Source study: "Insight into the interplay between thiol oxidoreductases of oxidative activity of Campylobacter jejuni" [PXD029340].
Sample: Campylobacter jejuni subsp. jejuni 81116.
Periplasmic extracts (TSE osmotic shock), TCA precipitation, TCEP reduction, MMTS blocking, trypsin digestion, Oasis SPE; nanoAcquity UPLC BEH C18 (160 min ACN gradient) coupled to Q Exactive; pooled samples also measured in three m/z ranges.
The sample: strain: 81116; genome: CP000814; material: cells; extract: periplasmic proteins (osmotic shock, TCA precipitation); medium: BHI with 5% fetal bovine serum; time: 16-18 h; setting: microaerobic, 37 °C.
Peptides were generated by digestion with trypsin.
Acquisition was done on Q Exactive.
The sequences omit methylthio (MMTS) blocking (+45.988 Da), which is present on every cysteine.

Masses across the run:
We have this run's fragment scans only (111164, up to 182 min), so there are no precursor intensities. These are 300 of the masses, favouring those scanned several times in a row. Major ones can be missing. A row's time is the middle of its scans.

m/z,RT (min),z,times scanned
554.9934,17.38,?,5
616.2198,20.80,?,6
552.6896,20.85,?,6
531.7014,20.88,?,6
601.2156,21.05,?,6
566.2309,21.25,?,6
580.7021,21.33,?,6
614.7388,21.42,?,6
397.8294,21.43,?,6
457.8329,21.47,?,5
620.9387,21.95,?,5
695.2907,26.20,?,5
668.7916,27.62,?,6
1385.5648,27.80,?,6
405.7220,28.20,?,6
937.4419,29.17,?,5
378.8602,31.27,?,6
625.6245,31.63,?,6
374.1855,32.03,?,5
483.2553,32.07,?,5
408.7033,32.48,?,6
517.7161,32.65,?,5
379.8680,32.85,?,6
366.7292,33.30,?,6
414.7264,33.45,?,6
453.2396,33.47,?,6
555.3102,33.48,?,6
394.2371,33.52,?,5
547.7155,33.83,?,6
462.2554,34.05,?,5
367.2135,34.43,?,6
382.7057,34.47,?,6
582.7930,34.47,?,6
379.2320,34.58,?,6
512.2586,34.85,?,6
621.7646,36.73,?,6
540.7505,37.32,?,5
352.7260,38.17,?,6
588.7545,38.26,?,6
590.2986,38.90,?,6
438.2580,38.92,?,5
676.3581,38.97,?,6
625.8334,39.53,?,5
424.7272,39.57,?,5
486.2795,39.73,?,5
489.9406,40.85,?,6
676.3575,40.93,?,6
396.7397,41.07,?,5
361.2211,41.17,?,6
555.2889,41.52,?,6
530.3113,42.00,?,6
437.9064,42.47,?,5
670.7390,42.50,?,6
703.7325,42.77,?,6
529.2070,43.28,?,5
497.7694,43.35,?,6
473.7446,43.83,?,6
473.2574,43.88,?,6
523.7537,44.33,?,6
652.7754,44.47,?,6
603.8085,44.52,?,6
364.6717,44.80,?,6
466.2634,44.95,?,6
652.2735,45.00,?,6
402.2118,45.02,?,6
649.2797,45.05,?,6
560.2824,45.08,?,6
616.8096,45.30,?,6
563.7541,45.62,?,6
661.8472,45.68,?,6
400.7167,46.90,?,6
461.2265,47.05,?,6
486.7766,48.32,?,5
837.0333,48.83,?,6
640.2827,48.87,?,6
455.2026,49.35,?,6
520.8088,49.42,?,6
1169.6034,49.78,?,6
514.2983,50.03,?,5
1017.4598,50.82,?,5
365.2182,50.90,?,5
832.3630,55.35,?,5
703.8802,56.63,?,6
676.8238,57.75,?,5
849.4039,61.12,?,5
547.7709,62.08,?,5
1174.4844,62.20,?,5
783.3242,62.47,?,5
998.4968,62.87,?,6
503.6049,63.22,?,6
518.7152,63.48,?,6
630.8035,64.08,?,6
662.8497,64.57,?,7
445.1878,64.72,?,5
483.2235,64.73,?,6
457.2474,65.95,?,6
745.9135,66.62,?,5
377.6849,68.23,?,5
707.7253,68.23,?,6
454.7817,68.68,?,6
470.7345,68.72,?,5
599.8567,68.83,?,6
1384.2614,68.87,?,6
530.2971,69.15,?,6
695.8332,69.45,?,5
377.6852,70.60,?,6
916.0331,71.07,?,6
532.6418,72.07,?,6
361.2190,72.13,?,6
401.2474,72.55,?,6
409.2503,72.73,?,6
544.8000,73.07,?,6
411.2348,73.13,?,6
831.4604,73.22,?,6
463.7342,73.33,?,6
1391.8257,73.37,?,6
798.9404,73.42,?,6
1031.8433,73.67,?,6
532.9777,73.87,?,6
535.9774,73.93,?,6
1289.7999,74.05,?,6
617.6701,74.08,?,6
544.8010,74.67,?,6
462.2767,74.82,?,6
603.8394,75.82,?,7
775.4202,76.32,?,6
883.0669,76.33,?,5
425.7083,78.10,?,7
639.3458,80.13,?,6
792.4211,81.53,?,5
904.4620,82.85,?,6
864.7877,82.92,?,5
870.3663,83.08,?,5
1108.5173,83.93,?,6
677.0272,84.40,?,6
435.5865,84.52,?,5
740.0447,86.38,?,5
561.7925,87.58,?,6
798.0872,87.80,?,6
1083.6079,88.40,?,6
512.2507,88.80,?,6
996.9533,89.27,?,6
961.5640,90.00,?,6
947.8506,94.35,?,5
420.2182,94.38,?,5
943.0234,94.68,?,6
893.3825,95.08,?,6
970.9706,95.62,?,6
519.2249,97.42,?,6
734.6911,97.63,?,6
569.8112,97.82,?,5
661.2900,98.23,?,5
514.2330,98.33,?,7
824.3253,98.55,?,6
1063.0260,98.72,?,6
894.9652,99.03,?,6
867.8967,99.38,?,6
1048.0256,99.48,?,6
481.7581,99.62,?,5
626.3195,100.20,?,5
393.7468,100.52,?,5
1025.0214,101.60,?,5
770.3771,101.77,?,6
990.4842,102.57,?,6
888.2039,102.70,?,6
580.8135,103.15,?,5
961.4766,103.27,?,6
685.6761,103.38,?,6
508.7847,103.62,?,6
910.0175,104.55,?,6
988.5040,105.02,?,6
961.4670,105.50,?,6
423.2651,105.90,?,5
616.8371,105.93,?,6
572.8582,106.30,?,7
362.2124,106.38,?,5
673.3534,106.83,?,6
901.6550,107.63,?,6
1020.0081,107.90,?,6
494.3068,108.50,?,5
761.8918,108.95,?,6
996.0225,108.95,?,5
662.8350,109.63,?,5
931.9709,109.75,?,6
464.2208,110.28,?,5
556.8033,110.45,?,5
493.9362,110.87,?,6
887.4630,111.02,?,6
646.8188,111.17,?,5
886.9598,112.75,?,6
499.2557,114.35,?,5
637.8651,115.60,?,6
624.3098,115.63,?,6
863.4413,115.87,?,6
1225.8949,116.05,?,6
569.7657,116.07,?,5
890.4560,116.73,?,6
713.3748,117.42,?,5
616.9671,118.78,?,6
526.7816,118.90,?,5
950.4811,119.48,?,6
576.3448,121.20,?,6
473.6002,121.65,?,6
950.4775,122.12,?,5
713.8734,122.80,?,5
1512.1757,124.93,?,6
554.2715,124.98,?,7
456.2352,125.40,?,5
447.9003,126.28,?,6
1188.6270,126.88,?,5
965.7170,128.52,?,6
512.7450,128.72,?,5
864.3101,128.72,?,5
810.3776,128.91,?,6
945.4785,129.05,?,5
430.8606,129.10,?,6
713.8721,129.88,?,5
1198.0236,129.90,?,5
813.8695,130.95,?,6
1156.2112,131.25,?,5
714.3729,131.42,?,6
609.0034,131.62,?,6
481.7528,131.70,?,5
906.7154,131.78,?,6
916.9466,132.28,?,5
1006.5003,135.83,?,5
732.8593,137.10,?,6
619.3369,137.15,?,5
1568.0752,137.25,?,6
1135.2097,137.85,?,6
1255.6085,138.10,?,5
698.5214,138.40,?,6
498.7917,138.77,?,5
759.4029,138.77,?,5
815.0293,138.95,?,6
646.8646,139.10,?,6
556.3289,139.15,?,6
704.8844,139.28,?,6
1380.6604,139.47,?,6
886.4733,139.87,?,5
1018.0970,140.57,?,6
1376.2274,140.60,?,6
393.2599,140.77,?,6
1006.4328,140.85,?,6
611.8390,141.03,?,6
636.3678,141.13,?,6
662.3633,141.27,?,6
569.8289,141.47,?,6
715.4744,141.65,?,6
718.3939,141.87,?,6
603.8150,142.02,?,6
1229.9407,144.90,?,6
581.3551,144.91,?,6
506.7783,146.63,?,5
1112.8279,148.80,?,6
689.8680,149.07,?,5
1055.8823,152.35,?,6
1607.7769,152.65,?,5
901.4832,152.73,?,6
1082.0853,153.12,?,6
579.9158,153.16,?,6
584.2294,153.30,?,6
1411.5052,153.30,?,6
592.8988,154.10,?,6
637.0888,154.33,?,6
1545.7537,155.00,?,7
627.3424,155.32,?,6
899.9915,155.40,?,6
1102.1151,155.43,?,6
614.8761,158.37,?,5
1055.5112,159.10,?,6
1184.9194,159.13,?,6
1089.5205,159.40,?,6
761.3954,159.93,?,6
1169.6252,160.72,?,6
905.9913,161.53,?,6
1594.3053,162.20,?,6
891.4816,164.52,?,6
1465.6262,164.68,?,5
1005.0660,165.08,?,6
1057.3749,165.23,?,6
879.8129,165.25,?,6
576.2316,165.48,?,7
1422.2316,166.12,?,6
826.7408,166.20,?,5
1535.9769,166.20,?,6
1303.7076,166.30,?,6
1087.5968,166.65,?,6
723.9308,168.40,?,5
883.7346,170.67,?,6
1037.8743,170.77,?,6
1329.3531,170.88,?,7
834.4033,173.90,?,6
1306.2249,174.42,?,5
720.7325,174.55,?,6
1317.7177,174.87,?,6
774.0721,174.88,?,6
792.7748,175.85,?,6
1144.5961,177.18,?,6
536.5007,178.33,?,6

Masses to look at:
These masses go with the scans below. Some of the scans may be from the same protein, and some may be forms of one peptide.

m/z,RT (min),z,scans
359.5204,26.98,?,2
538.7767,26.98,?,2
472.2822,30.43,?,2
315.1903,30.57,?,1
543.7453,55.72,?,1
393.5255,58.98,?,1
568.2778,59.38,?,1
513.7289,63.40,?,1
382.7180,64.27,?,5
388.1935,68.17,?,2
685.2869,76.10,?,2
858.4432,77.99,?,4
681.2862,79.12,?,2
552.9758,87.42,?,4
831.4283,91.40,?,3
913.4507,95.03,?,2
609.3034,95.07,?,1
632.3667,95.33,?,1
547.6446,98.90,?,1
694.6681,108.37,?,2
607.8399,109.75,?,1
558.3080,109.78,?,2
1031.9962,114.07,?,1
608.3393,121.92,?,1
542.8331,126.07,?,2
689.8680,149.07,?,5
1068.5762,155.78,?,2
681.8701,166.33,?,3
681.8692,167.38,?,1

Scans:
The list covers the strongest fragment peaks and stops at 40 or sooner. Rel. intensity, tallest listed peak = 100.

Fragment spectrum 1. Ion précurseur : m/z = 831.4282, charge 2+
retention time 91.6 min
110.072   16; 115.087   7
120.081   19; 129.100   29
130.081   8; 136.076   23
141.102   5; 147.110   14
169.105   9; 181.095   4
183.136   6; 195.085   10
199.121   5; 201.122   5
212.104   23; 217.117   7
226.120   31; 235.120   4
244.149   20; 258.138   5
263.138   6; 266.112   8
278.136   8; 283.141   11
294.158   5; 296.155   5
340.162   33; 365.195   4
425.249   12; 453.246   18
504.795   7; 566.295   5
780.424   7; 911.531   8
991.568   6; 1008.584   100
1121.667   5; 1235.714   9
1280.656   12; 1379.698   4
Match: NPAVSENAVTISNAFK
Conf.: 0.90
Close rivals: nothing close
Source protein: Adenylosuccinate lyase (A2E15_06930, A0A5T0ERW2)
Peaks accounted for: b2+ (212.104), F immonium (120.081), y1+ (147.110), y12+ (1280.656), b3+ (283.141), b3-NH3+ (266.112), y7+ (780.424), y5+ (566.295), y13+ (1379.698)

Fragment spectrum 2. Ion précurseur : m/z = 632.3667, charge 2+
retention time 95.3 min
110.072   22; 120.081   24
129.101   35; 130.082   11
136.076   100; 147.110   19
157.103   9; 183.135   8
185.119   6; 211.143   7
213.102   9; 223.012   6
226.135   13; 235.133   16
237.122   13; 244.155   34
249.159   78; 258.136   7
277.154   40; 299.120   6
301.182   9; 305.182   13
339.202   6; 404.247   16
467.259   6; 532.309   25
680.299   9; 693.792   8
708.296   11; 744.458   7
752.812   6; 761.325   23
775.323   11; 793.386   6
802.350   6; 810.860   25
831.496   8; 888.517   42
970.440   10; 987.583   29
Match: LYVGSIVGAVGTK
Conf.: 0.99
Close rivals: nothing close
Source protein: Adenylosuccinate lyase (A2E15_06930, A0A5T0ERW2)
Peaks accounted for: Y immonium (136.076), a2+ (249.159), y10+ (888.517), b2+ (277.154), y1-H2O+ (129.101), y11+ (987.583), y6+ (532.309), y1+ (147.110), y4+ (404.247), y3+ (305.182), y9+ (831.496), y8+ (744.458)

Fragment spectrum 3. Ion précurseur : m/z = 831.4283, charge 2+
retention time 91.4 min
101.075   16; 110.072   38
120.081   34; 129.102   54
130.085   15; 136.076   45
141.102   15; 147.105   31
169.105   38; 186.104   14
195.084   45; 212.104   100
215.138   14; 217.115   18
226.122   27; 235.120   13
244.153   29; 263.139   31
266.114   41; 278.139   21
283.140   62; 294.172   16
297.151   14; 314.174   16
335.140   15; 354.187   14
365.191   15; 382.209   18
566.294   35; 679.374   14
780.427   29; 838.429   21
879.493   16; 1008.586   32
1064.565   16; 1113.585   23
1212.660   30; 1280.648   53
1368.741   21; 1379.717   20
The same precursor as scan 1 and at about the same time. Shared peaks include that scan's b2+, b3+, y5+, y7+, y12+ and y13+.
Match: NPAVSENAVTISNAFK
Conf.: 0.99
Close rivals: nothing close
Source protein: Adenylosuccinate lyase (A2E15_06930, A0A5T0ERW2)
Peaks accounted for: b2+ (212.104), b3+ (283.140), y1-H2O+ (129.102), y12+ (1280.648), b3-NH3+ (266.114), y5+ (566.294), F immonium (120.081), y7+ (780.427), y13+ (1379.717), b4+ (382.209), y8+ (879.493), y10+ (1064.565), y1-NH3+ (130.085), y6+ (679.374), internal TI (215.138)

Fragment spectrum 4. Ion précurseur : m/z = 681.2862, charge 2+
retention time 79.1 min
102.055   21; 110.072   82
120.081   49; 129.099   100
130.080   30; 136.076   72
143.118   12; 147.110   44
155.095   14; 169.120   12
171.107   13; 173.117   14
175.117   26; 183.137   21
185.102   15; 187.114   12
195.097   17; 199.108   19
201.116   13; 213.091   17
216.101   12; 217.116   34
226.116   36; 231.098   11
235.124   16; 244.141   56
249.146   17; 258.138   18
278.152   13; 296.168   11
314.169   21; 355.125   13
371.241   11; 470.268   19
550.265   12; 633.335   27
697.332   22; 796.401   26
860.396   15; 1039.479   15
Match: EENEYFDM(ox)LR
Conf.: 0.90
Close rivals: nothing close
Source protein: Cj0069 family protein (FC308_05690, A0A5T0U8M1)
Peaks accounted for: Y immonium (136.076), F immonium (120.081), y5-CH4SO+ (633.335), y6-CH4SO+ (796.401), y1+ (175.117), y5+ (697.332), a1+ (102.055), y6+ (860.396), y8-CH4SO+ (1039.479), b3-H2O+ (355.125), y4+ (550.265), a2+ (231.098), y3-CH4SO+ (371.241)

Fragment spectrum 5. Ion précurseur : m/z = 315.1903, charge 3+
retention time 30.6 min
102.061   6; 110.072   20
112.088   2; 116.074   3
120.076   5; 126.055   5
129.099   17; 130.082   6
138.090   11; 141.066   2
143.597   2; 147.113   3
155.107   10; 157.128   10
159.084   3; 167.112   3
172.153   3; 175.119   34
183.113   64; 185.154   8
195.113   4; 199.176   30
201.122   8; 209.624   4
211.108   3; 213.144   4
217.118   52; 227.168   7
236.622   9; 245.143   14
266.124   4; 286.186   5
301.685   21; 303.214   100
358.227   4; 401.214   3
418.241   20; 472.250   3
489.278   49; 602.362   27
Match: EVLLADKR
Conf.: 0.99
Close rivals: nothing close
Source protein: Adenylosuccinate lyase (A2E15_06930, A0A5T0ERW2)
Peaks accounted for: y2+ (303.214), y4+ (489.278), y1+ (175.119), y5+ (602.362), y5++ (301.685), y3+ (418.241), y4++ (245.143), a2+ (201.122), y2-NH3+ (286.186), y6++ (358.227), y3++ (209.624), y4-NH3+ (472.250), y3-NH3+ (401.214), b2-H2O+ (211.108), R-NH3 immonium (112.088), y2-NH3++ (143.597)

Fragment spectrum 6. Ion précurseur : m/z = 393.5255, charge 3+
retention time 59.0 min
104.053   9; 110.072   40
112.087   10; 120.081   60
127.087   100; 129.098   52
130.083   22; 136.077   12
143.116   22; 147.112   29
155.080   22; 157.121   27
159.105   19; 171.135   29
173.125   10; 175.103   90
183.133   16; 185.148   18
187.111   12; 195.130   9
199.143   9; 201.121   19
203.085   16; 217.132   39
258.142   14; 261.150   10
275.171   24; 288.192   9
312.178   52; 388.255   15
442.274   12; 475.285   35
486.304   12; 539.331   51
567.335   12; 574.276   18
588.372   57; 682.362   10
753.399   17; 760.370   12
Match: M(ox)TGISVFDHR
Conf.: 0.90
Close rivals: nothing close
Source protein: Adenylosuccinate lyase (A2E15_06930, A0A5T0ERW2)
Peaks accounted for: F immonium (120.081), y2+ (312.178), H immonium (110.072), y4+ (574.276), y6+ (760.370), R-NH3 immonium (112.087), M immonium (104.053)

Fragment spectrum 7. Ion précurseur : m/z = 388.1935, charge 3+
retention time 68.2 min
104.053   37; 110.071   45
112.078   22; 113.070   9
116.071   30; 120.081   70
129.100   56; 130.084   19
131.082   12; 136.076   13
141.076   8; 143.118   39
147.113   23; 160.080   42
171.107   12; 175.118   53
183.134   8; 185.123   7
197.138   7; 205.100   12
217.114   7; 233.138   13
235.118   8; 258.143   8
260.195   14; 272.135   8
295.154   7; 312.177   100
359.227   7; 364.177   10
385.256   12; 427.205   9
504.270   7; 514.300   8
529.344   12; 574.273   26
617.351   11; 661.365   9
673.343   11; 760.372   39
Compared with scan 6, the neutral mass is about 16.00 Da lighter. Shared peaks include that scan's y2+, y4+ and y6+.
Match: MTGISVFDHR
Conf.: 0.99
Close rivals: nothing close
Source protein: Adenylosuccinate lyase (A2E15_06930, A0A5T0ERW2)
Peaks accounted for: y2+ (312.177), F immonium (120.081), y1+ (175.118), H immonium (110.071), y6+ (760.372), M immonium (104.053), y4+ (574.273), a2+ (205.100), y5+ (673.343), y3+ (427.205), internal GIS (258.143), y2-NH3+ (295.154)

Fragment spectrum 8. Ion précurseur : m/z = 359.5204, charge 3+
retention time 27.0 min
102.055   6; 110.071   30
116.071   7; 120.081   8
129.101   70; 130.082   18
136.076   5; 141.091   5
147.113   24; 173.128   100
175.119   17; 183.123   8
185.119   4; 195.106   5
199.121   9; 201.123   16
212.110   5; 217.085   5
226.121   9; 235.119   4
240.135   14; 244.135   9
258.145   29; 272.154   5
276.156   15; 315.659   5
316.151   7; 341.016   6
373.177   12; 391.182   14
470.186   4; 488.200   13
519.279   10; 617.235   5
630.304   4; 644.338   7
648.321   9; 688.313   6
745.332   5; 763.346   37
Match: ISLDEKDEK
Conf.: 0.99
Close rivals: nothing close
Source protein: Phosphoribosylformylglycinamidine synthase subunit PurS (purS, A0A5Y8YBS8)
Peaks accounted for: a2+ (173.128), y1-H2O+ (129.101), y6+ (763.346), y2-H2O+ (258.145), y1+ (147.113), b2+ (201.123), y2+ (276.156), y3+ (391.182), internal DEKD (488.200), y4+ (519.279), y5+ (648.321), y5-NH3++ (316.151), E immonium (102.055), y5-H2O++ (315.659), y6-H2O+ (745.332), y5-H2O+ (630.304)

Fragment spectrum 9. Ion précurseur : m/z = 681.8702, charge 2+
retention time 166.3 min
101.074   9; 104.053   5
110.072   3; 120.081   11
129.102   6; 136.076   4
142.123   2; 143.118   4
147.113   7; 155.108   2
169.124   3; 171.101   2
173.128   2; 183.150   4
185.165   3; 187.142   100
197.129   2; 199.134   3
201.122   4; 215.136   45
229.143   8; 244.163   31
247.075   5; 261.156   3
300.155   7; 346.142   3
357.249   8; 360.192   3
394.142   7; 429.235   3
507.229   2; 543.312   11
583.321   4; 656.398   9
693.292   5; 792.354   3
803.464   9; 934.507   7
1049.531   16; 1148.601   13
Match: TLVDMFLGELPK
Conf.: 0.50
Close rivals: TLVDMFLGEIPK - 0.50
Mass alone cannot separate the I and L versions.
Source protein: Cj0069 family protein (FC308_05690, A0A5T0U8M1)
Peaks accounted for (top candidate): a2+ (187.142), b2+ (215.136), y2+ (244.163), y9+ (1049.531), y10+ (1148.601), F immonium (120.081), y5+ (543.312), y7+ (803.464), y6+ (656.398), y3+ (357.249), internal DMF (394.142), internal LGE (300.155), y8+ (934.507), y1+ (147.113), y1-H2O+ (129.102), M immonium (104.053), internal DM (247.075), b4+ (429.235), internal VDM (346.142), internal DMFL (507.229), b2-H2O+ (197.129)

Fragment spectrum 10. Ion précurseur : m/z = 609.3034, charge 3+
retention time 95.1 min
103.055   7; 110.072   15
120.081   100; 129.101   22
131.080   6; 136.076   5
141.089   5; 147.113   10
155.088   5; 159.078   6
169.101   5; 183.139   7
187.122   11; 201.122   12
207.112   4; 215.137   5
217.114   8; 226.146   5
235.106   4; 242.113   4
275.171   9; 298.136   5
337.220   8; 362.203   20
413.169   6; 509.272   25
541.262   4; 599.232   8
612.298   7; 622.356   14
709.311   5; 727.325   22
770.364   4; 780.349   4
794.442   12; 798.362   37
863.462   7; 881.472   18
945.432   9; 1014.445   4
Match: KPAEDADAFSATLFSGAK
Conf.: 0.99
Close rivals: nothing close
Source protein: Cj0069 family protein (FC308_05690, A0A5T0U8M1)
Peaks accounted for: F immonium (120.081), b8+ (798.362), y5+ (509.272), b7+ (727.325), y1-H2O+ (129.101), y4+ (362.203), y9+ (881.472), y6+ (622.356), y2-NH3+ (201.122), y8+ (794.442), y1+ (147.113), b9+ (945.432), y3+ (275.171), internal PAEDAD (599.232), y9-H2O+ (863.462), b6+ (612.298), internal SA (159.078), internal SA-CO (131.080), internal PAED (413.169), b7-H2O+ (709.311), b6-NH3++ (298.136), internal TL (215.137), internal FS-CO (207.112), internal FS (235.106), b5+ (541.262), b10-H2O+ (1014.445), a8+ (770.364), b8-H2O+ (780.349)

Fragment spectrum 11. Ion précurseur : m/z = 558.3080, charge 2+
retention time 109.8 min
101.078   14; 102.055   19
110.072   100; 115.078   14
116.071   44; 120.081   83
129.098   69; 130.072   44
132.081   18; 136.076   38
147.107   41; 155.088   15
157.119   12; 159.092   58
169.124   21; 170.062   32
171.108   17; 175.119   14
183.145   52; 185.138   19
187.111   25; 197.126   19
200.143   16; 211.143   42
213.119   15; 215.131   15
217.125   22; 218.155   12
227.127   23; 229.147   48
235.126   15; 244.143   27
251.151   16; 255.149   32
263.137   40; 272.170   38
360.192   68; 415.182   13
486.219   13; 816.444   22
Match: WLDVEAALAK
Conf.: 0.55
Close rivals: anything else - 0.45
Source protein: Adenylosuccinate lyase (A2E15_06930, A0A5T0ERW2), if the peptide is right
Peaks accounted for: W immonium (159.092), y8+ (816.444), E immonium (102.055)

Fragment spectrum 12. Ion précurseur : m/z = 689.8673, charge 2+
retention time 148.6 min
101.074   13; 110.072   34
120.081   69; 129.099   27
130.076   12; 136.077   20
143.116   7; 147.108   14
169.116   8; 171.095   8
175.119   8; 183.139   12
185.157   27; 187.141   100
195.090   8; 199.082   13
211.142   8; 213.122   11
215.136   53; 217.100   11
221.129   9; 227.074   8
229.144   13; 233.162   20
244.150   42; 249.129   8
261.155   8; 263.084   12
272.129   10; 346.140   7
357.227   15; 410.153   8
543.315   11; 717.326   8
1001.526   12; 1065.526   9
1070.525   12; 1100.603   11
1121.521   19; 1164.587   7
Match: TLVDM(ox)FLGELPK
Conf.: 0.45
Close rivals: TLVDM(ox)FLGEIPK - 0.45
Mass alone cannot separate the I and L versions.
Source protein: Cj0069 family protein (FC308_05690, A0A5T0U8M1)
Peaks accounted for (top candidate): a2+ (187.141), F immonium (120.081), b2+ (215.136), y9-CH4SO+ (1001.526), y5+ (543.315), y10-CH4SO+ (1100.603), y9+ (1065.526), y10+ (1164.587)

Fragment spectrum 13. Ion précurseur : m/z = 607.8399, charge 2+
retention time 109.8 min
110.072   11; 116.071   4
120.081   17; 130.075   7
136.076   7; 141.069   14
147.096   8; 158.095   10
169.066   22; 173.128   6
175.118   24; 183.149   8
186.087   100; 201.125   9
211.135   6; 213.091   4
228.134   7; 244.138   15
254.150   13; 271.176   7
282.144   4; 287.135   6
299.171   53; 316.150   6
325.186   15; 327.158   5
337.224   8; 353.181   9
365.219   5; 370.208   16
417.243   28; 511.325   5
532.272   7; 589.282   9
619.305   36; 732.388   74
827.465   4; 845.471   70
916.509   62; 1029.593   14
Match: ANLAILSDIER
Conf.: 0.99
Close rivals: nothing close
Source protein: Adenylosuccinate lyase (A2E15_06930, A0A5T0ERW2)
Peaks accounted for: b2+ (186.087), y6+ (732.388), y7+ (845.471), y8+ (916.509), b3+ (299.171), y5+ (619.305), y3+ (417.243), y1+ (175.118), b4+ (370.208), y9+ (1029.593), b4-NH3+ (353.181), internal LS (201.125), y4+ (532.272), a3+ (271.176), internal NL (228.134), y2-NH3+ (287.135), internal LSD (316.150), internal LS-CO (173.128), b3-NH3+ (282.144), y7-H2O+ (827.465)

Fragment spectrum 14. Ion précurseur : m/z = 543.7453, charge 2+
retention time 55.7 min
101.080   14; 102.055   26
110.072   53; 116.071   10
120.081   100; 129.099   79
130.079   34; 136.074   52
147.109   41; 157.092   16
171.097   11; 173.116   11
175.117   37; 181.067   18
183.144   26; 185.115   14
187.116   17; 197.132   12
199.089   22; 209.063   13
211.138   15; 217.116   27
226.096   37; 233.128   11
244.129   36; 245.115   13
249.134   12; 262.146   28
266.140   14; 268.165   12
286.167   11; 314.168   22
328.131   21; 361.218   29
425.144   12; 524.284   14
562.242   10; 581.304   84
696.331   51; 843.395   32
Match: ENFDGYVSR
Conf.: 0.99
Close rivals: nothing close
Source protein: Cj0069 family protein (FC308_05690, A0A5T0U8M1)
Peaks accounted for: F immonium (120.081), y5+ (581.304), Y immonium (136.074), y6+ (696.331), y1+ (175.117), y7+ (843.395), y3+ (361.218), y2+ (262.146), a1+ (102.055), y4+ (524.284)

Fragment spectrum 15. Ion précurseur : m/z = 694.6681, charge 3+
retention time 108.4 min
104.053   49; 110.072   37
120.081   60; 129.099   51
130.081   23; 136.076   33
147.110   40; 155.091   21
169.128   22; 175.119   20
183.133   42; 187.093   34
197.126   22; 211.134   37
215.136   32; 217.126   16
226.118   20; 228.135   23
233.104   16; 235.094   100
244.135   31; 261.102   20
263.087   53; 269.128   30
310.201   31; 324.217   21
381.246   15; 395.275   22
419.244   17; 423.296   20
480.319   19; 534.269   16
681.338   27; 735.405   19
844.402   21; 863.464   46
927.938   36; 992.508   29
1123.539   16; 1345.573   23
Match: INPGNLKEENEYFDMLR
Conf.: 0.90
Close rivals: nothing close
Source protein: Cj0069 family protein (FC308_05690, A0A5T0U8M1)
Peaks accounted for: F immonium (120.081), M immonium (104.053), y15++ (927.938), Y immonium (136.076), y5+ (681.338), y10+ (1345.573), b2+ (228.135), y6+ (844.402), y1+ (175.119), y3+ (419.244), y4+ (534.269)
Likely interfering peptide: CLMEGAGDVAFVK, 2+, precursor 693.32. Ions: b2+ (263.087), y7+ (735.405), y9+ (863.464), y10+ (992.508), y11+ (1123.539)

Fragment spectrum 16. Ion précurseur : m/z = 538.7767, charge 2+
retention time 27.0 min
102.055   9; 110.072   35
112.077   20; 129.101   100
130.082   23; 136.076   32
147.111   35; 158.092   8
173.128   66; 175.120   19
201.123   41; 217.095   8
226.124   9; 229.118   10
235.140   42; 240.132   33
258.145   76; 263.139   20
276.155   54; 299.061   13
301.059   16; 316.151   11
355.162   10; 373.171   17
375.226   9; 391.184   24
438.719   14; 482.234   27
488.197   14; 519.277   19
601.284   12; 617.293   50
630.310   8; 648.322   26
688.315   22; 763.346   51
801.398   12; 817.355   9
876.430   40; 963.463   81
The same neutral mass as scan 8, in a different charge state and at about the same time. Shared peaks include that scan's b2+, y1+, y2+, y3+, y4+, y5+ and y6+.
Match: ISLDEKDEK
Conf.: 0.99
Close rivals: nothing close
Source protein: Phosphoribosylformylglycinamidine synthase subunit PurS (purS, A0A5Y8YBS8)
Peaks accounted for: y1-H2O+ (129.101), y8+ (963.463), y2-H2O+ (258.145), a2+ (173.128), y2+ (276.155), y6+ (763.346), b2+ (201.123), y7+ (876.430), y1+ (147.111), y8++ (482.234), y5+ (648.322), y3+ (391.184), y4+ (519.277), y3-H2O+ (373.171), internal DEKD (488.197), y7++ (438.719), b7+ (801.398), y5-NH3++ (316.151), internal LD (229.118), E immonium (102.055), y5-H2O+ (630.310)

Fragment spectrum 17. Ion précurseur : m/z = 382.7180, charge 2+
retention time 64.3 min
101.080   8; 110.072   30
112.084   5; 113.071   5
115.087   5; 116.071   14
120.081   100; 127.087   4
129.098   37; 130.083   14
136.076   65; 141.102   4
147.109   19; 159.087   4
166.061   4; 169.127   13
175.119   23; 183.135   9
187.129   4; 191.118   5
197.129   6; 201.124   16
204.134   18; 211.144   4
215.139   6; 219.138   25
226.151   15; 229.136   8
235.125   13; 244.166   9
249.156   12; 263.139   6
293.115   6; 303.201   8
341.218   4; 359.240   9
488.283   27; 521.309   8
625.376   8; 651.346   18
Match: LVSFNGK
Conf.: 0.40
Close rivals: anything else - 0.60
Source protein: WlaX protein (wlaX, Q9K5D4), if the peptide is right
Peaks accounted for: F immonium (120.081), y6+ (651.346), y2+ (204.134)

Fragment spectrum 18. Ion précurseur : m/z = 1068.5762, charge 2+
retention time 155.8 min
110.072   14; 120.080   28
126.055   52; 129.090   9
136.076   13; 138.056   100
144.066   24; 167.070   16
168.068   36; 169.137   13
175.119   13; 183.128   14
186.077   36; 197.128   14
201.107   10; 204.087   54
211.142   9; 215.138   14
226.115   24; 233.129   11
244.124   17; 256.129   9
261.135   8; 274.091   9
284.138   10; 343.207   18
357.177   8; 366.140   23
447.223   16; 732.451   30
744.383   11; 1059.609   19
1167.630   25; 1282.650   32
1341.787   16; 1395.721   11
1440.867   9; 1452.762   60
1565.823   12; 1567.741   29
Match: LTLENLGLDVPNISWQPAR
Conf.: 0.99
Close rivals: nothing close
Source protein: Adenylosuccinate lyase (A2E15_06930, A0A5T0ERW2)
Peaks accounted for: y13+ (1452.762), y11+ (1282.650), y10+ (1167.630), y3+ (343.207), b2-H2O+ (197.128), b2+ (215.138), y1+ (175.119), y14+ (1565.823), y6+ (744.383), y12+ (1395.721), internal LEN (357.177)

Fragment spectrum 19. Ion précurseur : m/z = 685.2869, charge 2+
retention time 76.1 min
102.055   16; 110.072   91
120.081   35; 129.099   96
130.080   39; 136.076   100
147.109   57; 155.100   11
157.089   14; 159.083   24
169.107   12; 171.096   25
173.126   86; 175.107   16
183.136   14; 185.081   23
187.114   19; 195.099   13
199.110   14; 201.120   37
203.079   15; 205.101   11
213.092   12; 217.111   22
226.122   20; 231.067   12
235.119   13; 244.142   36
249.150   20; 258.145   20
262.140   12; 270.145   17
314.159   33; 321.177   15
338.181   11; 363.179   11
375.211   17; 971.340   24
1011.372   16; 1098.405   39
Match: ASLSDECNEVEK
Conf.: 0.60
Close rivals: anything else - 0.40
Source protein: Adenylosuccinate lyase (A2E15_06930, A0A5T0ERW2), if the peptide is right
Peaks accounted for: y9+ (1098.405), y2-H2O+ (258.145), y8+ (1011.372), E immonium (102.055)

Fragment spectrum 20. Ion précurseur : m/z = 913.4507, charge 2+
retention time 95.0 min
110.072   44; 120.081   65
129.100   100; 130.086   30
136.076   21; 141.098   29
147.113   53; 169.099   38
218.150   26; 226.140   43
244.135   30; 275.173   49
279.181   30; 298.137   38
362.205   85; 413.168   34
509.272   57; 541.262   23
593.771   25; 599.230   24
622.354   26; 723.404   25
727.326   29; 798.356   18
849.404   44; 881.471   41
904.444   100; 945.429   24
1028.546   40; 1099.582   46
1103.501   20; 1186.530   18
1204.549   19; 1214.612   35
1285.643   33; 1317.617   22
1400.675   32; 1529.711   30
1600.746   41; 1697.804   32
The same neutral mass as scan 10, in a different charge state and at about the same time. The peaks in common include scan 10's b8+, b9+, y1+, y3+, y4+, y5+, y6+ and y9+.
Match: KPAEDADAFSATLFSGAK
Conf.: 0.99
Close rivals: nothing close
Source protein: Cj0069 family protein (FC308_05690, A0A5T0U8M1)
Peaks accounted for: prec-H2O++ (904.444), y4+ (362.205), F immonium (120.081), y5+ (509.272), y1+ (147.113), y3+ (275.173), y11+ (1099.582), y17++ (849.404), y16+ (1600.746), y9+ (881.471), y10+ (1028.546), y12+ (1214.612), internal PAED (413.168), y13+ (1285.643), y14+ (1400.675), y17+ (1697.804), b3-H2O+ (279.181), y1-NH3+ (130.086), y15+ (1529.711), b7+ (727.326), y6+ (622.354), y2+ (218.150), b12-H2O++ (593.771), y7+ (723.404), internal PAEDAD (599.230), b9+ (945.429), b5+ (541.262), b13+ (1317.617), b11+ (1103.501), b12+ (1204.549), b8+ (798.356), b12-H2O+ (1186.530)

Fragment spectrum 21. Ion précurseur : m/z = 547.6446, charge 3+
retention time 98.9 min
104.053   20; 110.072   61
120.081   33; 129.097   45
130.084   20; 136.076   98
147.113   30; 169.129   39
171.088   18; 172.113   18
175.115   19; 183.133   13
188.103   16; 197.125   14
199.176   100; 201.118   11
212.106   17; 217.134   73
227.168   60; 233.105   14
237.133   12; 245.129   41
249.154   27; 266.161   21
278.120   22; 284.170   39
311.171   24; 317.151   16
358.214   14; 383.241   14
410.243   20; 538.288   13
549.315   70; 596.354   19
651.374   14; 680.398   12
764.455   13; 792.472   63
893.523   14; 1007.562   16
Match: LLMLYNTPVNVVHK
Conf.: 0.98
Close rivals: nothing close
Source protein: Cj0069 family protein (FC308_05690, A0A5T0U8M1)
Peaks accounted for: Y immonium (136.076), y7+ (792.472), H immonium (110.072), y2+ (284.170), y1+ (147.113), internal PVN (311.171), y2-H2O+ (266.161), M immonium (104.053), internal PVNV (410.243), y1-NH3+ (130.084), y5+ (596.354), y9+ (1007.562), y8+ (893.523), y3+ (383.241), b3+ (358.214)

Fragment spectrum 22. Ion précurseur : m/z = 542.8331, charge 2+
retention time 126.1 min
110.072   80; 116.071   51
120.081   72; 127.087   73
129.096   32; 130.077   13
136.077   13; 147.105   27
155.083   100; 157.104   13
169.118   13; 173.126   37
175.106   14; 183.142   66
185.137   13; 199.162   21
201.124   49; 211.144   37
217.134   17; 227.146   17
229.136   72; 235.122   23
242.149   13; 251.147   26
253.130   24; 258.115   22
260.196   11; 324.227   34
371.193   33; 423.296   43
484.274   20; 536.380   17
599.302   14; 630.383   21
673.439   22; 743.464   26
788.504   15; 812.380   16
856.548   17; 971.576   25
Match: IDIIQEIIK
Conf.: 0.90
Close rivals: nothing close
Source protein: DUF2972 domain-containing protein (BHU84_01995, A0A692YUN3)
Peaks accounted for: a2+ (201.124), y6+ (743.464), y8+ (971.576), y5+ (630.383), y7+ (856.548), y2+ (260.196)

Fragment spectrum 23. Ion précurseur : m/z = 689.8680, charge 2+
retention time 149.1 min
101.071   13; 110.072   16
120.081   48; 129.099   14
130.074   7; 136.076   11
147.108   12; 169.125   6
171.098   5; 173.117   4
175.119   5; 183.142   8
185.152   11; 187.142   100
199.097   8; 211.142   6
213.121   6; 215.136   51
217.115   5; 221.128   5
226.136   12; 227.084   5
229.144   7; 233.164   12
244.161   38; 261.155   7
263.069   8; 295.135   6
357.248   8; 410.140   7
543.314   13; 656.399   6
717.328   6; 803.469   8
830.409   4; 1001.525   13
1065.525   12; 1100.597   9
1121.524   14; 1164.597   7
Match: TLVDM(ox)FLGELPK
Conf.: 0.50
Close rivals: TLVDM(ox)FLGEIPK - 0.50
Mass alone cannot separate the I and L versions.
Source protein: Cj0069 family protein (FC308_05690, A0A5T0U8M1)
Peaks accounted for (top candidate): a2+ (187.142), b2+ (215.136), F immonium (120.081), y2+ (244.161), y9-CH4SO+ (1001.525), y5+ (543.314), y9+ (1065.525), y10-CH4SO+ (1100.597), y3+ (357.248), y7+ (803.469), internal DM(ox) (263.069), y10+ (1164.597), internal DM(ox)F (410.140), y6+ (656.399), internal LP (211.142)

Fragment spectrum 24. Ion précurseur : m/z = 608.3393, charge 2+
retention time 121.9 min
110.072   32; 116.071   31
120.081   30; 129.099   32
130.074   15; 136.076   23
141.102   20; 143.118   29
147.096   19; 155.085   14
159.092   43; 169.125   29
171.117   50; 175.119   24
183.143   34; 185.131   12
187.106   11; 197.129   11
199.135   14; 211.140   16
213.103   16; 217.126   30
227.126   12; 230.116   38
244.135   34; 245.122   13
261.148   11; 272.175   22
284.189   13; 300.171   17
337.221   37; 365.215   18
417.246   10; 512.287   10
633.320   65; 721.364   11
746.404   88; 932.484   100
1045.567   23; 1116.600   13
Match: VAIWLSELER
Conf.: 0.99
Close rivals: nothing close
Source protein: Adenylosuccinate lyase (A2E15_06930, A0A5T0ERW2)
Peaks accounted for: y7+ (932.484), y6+ (746.404), y5+ (633.320), W immonium (159.092), a2+ (143.118), y1+ (175.119), y8+ (1045.567), y9+ (1116.600), y3+ (417.246)

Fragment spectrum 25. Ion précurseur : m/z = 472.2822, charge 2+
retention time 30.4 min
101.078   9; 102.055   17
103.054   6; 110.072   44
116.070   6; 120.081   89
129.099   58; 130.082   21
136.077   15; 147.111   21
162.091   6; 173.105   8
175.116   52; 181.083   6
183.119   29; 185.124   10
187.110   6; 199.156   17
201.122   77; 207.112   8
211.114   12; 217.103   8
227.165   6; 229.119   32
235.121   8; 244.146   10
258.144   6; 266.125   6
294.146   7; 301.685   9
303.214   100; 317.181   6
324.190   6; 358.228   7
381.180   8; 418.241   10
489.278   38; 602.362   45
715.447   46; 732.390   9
Same neutral mass as scan 5, in a different charge state and at about the same time. Recurring here: that scan's y1+, y2+, y3+, y4+, y5+, y5++ and y6++.
Match: EVLLADKR
Conf.: 0.99
Close rivals: nothing close
Source protein: Adenylosuccinate lyase (A2E15_06930, A0A5T0ERW2)
Peaks accounted for: y2+ (303.214), a2+ (201.122), y1+ (175.116), y6+ (715.447), y5+ (602.362), y4+ (489.278), b2+ (229.119), a1+ (102.055), y3+ (418.241), y5++ (301.685), y6++ (358.228), b3-H2O+ (324.190)

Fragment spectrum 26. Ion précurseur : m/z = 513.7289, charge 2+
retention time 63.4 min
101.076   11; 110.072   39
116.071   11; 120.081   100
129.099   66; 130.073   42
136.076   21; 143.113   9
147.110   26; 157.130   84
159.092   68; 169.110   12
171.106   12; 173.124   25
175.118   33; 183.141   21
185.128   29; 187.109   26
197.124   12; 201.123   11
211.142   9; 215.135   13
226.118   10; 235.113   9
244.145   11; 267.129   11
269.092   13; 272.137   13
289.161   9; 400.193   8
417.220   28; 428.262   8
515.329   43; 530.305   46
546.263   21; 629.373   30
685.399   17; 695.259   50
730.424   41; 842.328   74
Match: AIFCEQNR
Conf.: 0.99
Close rivals: nothing close
Source protein: Adenylosuccinate lyase (A2E15_06930, A0A5T0ERW2)
Peaks accounted for: F immonium (120.081), y6+ (842.328), y5+ (695.259), y1+ (175.118), b2+ (185.128), y3+ (417.220), y4+ (546.263), y2-NH3+ (272.137), y2+ (289.161), y3-NH3+ (400.193)

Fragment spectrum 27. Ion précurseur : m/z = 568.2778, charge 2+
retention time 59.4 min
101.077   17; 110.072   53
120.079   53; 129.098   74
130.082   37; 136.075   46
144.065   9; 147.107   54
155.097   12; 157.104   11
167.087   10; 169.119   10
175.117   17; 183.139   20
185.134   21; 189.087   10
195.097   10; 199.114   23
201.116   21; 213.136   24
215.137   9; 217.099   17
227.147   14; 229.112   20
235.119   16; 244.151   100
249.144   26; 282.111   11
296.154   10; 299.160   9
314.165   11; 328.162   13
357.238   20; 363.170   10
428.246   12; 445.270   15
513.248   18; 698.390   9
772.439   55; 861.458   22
Match: DTM(ox)PMVNALK
Conf.: 0.60
Close rivals: anything else - 0.40
Source protein: Cj0069 family protein (FC308_05690, A0A5T0U8M1), if the peptide is right
Peaks accounted for: y7+ (772.439), y4+ (445.270), y4-NH3+ (428.246), a2+ (189.087)

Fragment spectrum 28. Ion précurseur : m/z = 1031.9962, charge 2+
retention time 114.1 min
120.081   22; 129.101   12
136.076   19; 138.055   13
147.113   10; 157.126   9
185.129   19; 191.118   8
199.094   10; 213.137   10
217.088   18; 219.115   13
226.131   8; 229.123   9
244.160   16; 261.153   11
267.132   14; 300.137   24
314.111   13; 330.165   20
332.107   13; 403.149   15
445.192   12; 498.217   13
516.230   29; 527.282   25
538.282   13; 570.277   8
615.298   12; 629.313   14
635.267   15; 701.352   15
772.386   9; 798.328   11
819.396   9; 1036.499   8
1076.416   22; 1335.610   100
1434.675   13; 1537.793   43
Match: LADTDLVPSDTYAYYDIK
Conf.: 0.99
Close rivals: nothing close
Source protein: Cj0069 family protein (FC308_05690, A0A5T0U8M1)
Peaks accounted for: y11+ (1335.610), b5+ (516.230), internal TDL (330.165), b2+ (185.129), Y immonium (136.076), y5+ (701.352), internal PSDTYA (635.267), b6+ (629.313), internal DTD (332.107), b5-H2O+ (498.217), y12+ (1434.675), y4+ (538.282), internal DTDL (445.192), y1-H2O+ (129.101), y1+ (147.113), y6+ (772.386), y8+ (1036.499)

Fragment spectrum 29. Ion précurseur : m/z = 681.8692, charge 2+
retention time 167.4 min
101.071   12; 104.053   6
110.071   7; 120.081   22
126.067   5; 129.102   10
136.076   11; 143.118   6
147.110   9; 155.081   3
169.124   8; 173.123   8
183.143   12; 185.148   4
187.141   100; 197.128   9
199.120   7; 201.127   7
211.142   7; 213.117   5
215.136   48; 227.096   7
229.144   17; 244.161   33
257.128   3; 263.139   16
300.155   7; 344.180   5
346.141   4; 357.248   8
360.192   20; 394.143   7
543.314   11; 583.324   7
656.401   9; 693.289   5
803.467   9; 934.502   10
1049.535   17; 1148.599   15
Match: TLVDMFLGELPK
Conf.: 0.50
Close rivals: TLVDMFLGEIPK - 0.50
Mass alone cannot separate the I and L versions.
Source protein: Cj0069 family protein (FC308_05690, A0A5T0U8M1)
Peaks accounted for (top candidate): a2+ (187.141), b2+ (215.136), y2+ (244.161), F immonium (120.081), y9+ (1049.535), y10+ (1148.599), y5+ (543.314), y8+ (934.502), y1-H2O+ (129.102), y1+ (147.110), b2-H2O+ (197.128), y7+ (803.467), y6+ (656.401), y3+ (357.248), internal LGE (300.155), internal LP (211.142), internal DMF (394.143), M immonium (104.053), internal VDM (346.141)

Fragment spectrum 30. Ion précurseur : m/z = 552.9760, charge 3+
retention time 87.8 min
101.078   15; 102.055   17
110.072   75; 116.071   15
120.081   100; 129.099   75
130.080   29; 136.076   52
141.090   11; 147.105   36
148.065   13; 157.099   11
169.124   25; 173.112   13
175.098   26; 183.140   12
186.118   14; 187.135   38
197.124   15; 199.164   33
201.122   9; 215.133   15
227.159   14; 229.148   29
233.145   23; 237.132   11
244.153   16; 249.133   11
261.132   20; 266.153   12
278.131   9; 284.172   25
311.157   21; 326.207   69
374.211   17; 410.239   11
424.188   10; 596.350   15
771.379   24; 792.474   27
Compared with scan 21, this peptide measures about 15.99 Da heavier. Recurring here: scan 21's y2+, y5+ and y7+. Moved by the same mass: that scan's b3+ to 374.211.
Match: LLM(ox)LYNTPVNVVHK
Conf.: 0.90
Close rivals: nothing close
Source protein: Cj0069 family protein (FC308_05690, A0A5T0U8M1)
Peaks accounted for: H immonium (110.072), Y immonium (136.076), y7+ (792.474), y2+ (284.172), y4-NH3++ (233.145), b3+ (374.211), y5+ (596.350), internal PVNV (410.239), internal M(ox)LY (424.188)

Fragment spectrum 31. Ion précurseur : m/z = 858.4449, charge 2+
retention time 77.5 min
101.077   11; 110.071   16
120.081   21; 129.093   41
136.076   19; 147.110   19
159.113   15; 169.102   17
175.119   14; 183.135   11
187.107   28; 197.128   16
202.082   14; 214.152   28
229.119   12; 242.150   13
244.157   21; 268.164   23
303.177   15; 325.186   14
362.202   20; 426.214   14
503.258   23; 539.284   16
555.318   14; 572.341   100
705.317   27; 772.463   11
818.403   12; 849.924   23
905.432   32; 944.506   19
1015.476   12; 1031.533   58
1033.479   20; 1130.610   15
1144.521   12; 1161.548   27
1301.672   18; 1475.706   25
Match: VSVEGNVSGDSLPLNTK
Conf.: 0.99
Close rivals: nothing close
Source protein: Cj0069 family protein (FC308_05690, A0A5T0U8M1)
Peaks accounted for: y5+ (572.341), y10+ (1031.533), b2+ (187.107), prec-NH3++ (849.924), b3-H2O+ (268.164), y3+ (362.202), y9+ (944.506), y13+ (1301.672), y11+ (1130.610), a2+ (159.113), internal PLN (325.186), y5-NH3+ (555.318), y7+ (772.463)
Likely interfering peptide: QISNLQQSISDAEQR, 2+, precursor 858.93. Ions: y1+ (175.119), b2+ (242.150), y2+ (303.177), y4+ (503.258), y6+ (705.317), y7+ (818.403), y8+ (905.432), y10+ (1161.548), y13+ (1475.706)

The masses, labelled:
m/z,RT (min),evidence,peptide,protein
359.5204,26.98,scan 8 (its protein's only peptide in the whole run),ISLDEKDEK,purS (rests on one peptide)
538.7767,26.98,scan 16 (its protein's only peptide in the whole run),ISLDEKDEK,purS (rests on one peptide)
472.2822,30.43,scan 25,EVLLADKR,Adenylosuccinate lyase (A0A5T0ERW2)
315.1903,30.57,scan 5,EVLLADKR,Adenylosuccinate lyase (A0A5T0ERW2)
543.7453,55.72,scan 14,ENFDGYVSR,Cj0069 family protein (A0A5T0U8M1)
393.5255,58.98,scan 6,M(ox)TGISVFDHR,Adenylosuccinate lyase (A0A5T0ERW2)
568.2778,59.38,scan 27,DTM(ox)PMVNALK (uncertain),"Cj0069 family protein (A0A5T0U8M1), if the peptide is right"
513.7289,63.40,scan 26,AIFCEQNR,Adenylosuccinate lyase (A0A5T0ERW2)
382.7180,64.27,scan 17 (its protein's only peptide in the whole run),LVSFNGK (only a guess),"wlaX, if the peptide is right (rests on one peptide)"
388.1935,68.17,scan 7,MTGISVFDHR,Adenylosuccinate lyase (A0A5T0ERW2)
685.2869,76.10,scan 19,ASLSDECNEVEK (uncertain),"Adenylosuccinate lyase (A0A5T0ERW2), if the peptide is right"
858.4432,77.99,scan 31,VSVEGNVSGDSLPLNTK,Cj0069 family protein (A0A5T0U8M1)
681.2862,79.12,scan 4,EENEYFDM(ox)LR,Cj0069 family protein (A0A5T0U8M1)
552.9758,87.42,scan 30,LLM(ox)LYNTPVNVVHK,Cj0069 family protein (A0A5T0U8M1)
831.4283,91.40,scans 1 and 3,NPAVSENAVTISNAFK,Adenylosuccinate lyase (A0A5T0ERW2)
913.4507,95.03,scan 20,KPAEDADAFSATLFSGAK,Cj0069 family protein (A0A5T0U8M1)
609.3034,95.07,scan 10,KPAEDADAFSATLFSGAK,Cj0069 family protein (A0A5T0U8M1)
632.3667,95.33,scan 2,LYVGSIVGAVGTK,Adenylosuccinate lyase (A0A5T0ERW2)
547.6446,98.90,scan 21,LLMLYNTPVNVVHK,Cj0069 family protein (A0A5T0U8M1)
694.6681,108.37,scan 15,INPGNLKEENEYFDMLR,Cj0069 family protein (A0A5T0U8M1)
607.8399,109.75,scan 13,ANLAILSDIER,Adenylosuccinate lyase (A0A5T0ERW2)
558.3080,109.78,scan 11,WLDVEAALAK (uncertain),"Adenylosuccinate lyase (A0A5T0ERW2), if the peptide is right"
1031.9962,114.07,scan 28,LADTDLVPSDTYAYYDIK,Cj0069 family protein (A0A5T0U8M1)
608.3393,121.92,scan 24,VAIWLSELER,Adenylosuccinate lyase (A0A5T0ERW2)
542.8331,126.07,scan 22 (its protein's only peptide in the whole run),IDIIQEIIK,DUF2972 domain-containing protein (A0A692YUN3) (rests on one peptide)
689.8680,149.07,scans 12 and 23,TLVDM(ox)FLGELPK (I or L uncertain),Cj0069 family protein (A0A5T0U8M1)
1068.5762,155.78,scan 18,LTLENLGLDVPNISWQPAR,Adenylosuccinate lyase (A0A5T0ERW2)
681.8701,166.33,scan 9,TLVDMFLGELPK (I or L uncertain),Cj0069 family protein (A0A5T0U8M1)
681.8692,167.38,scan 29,TLVDMFLGELPK (I or L uncertain),Cj0069 family protein (A0A5T0U8M1)

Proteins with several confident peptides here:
- Scans 1, 2, 3, 5, 6, 7, 13, 18, 24, 25 and 26: 8 peptides of Adenylosuccinate lyase (A2E15_06930, A0A5T0ERW2). These scans cover residues 1-10, 23-30, 169-178, 190-202, 215-233, 287-313 and 407-414 of its 455 residues. Scans 11 and 19 may belong here too.
- Scans 4, 9, 10, 12, 14, 15, 20, 21, 23, 28, 29, 30 and 31: 8 peptides of Cj0069 family protein (FC308_05690, A0A5T0U8M1). These scans cover residues 58-83, 111-128, 159-175, 225-256 and 267-278 of its 345 residues. Scan 27 may belong here too.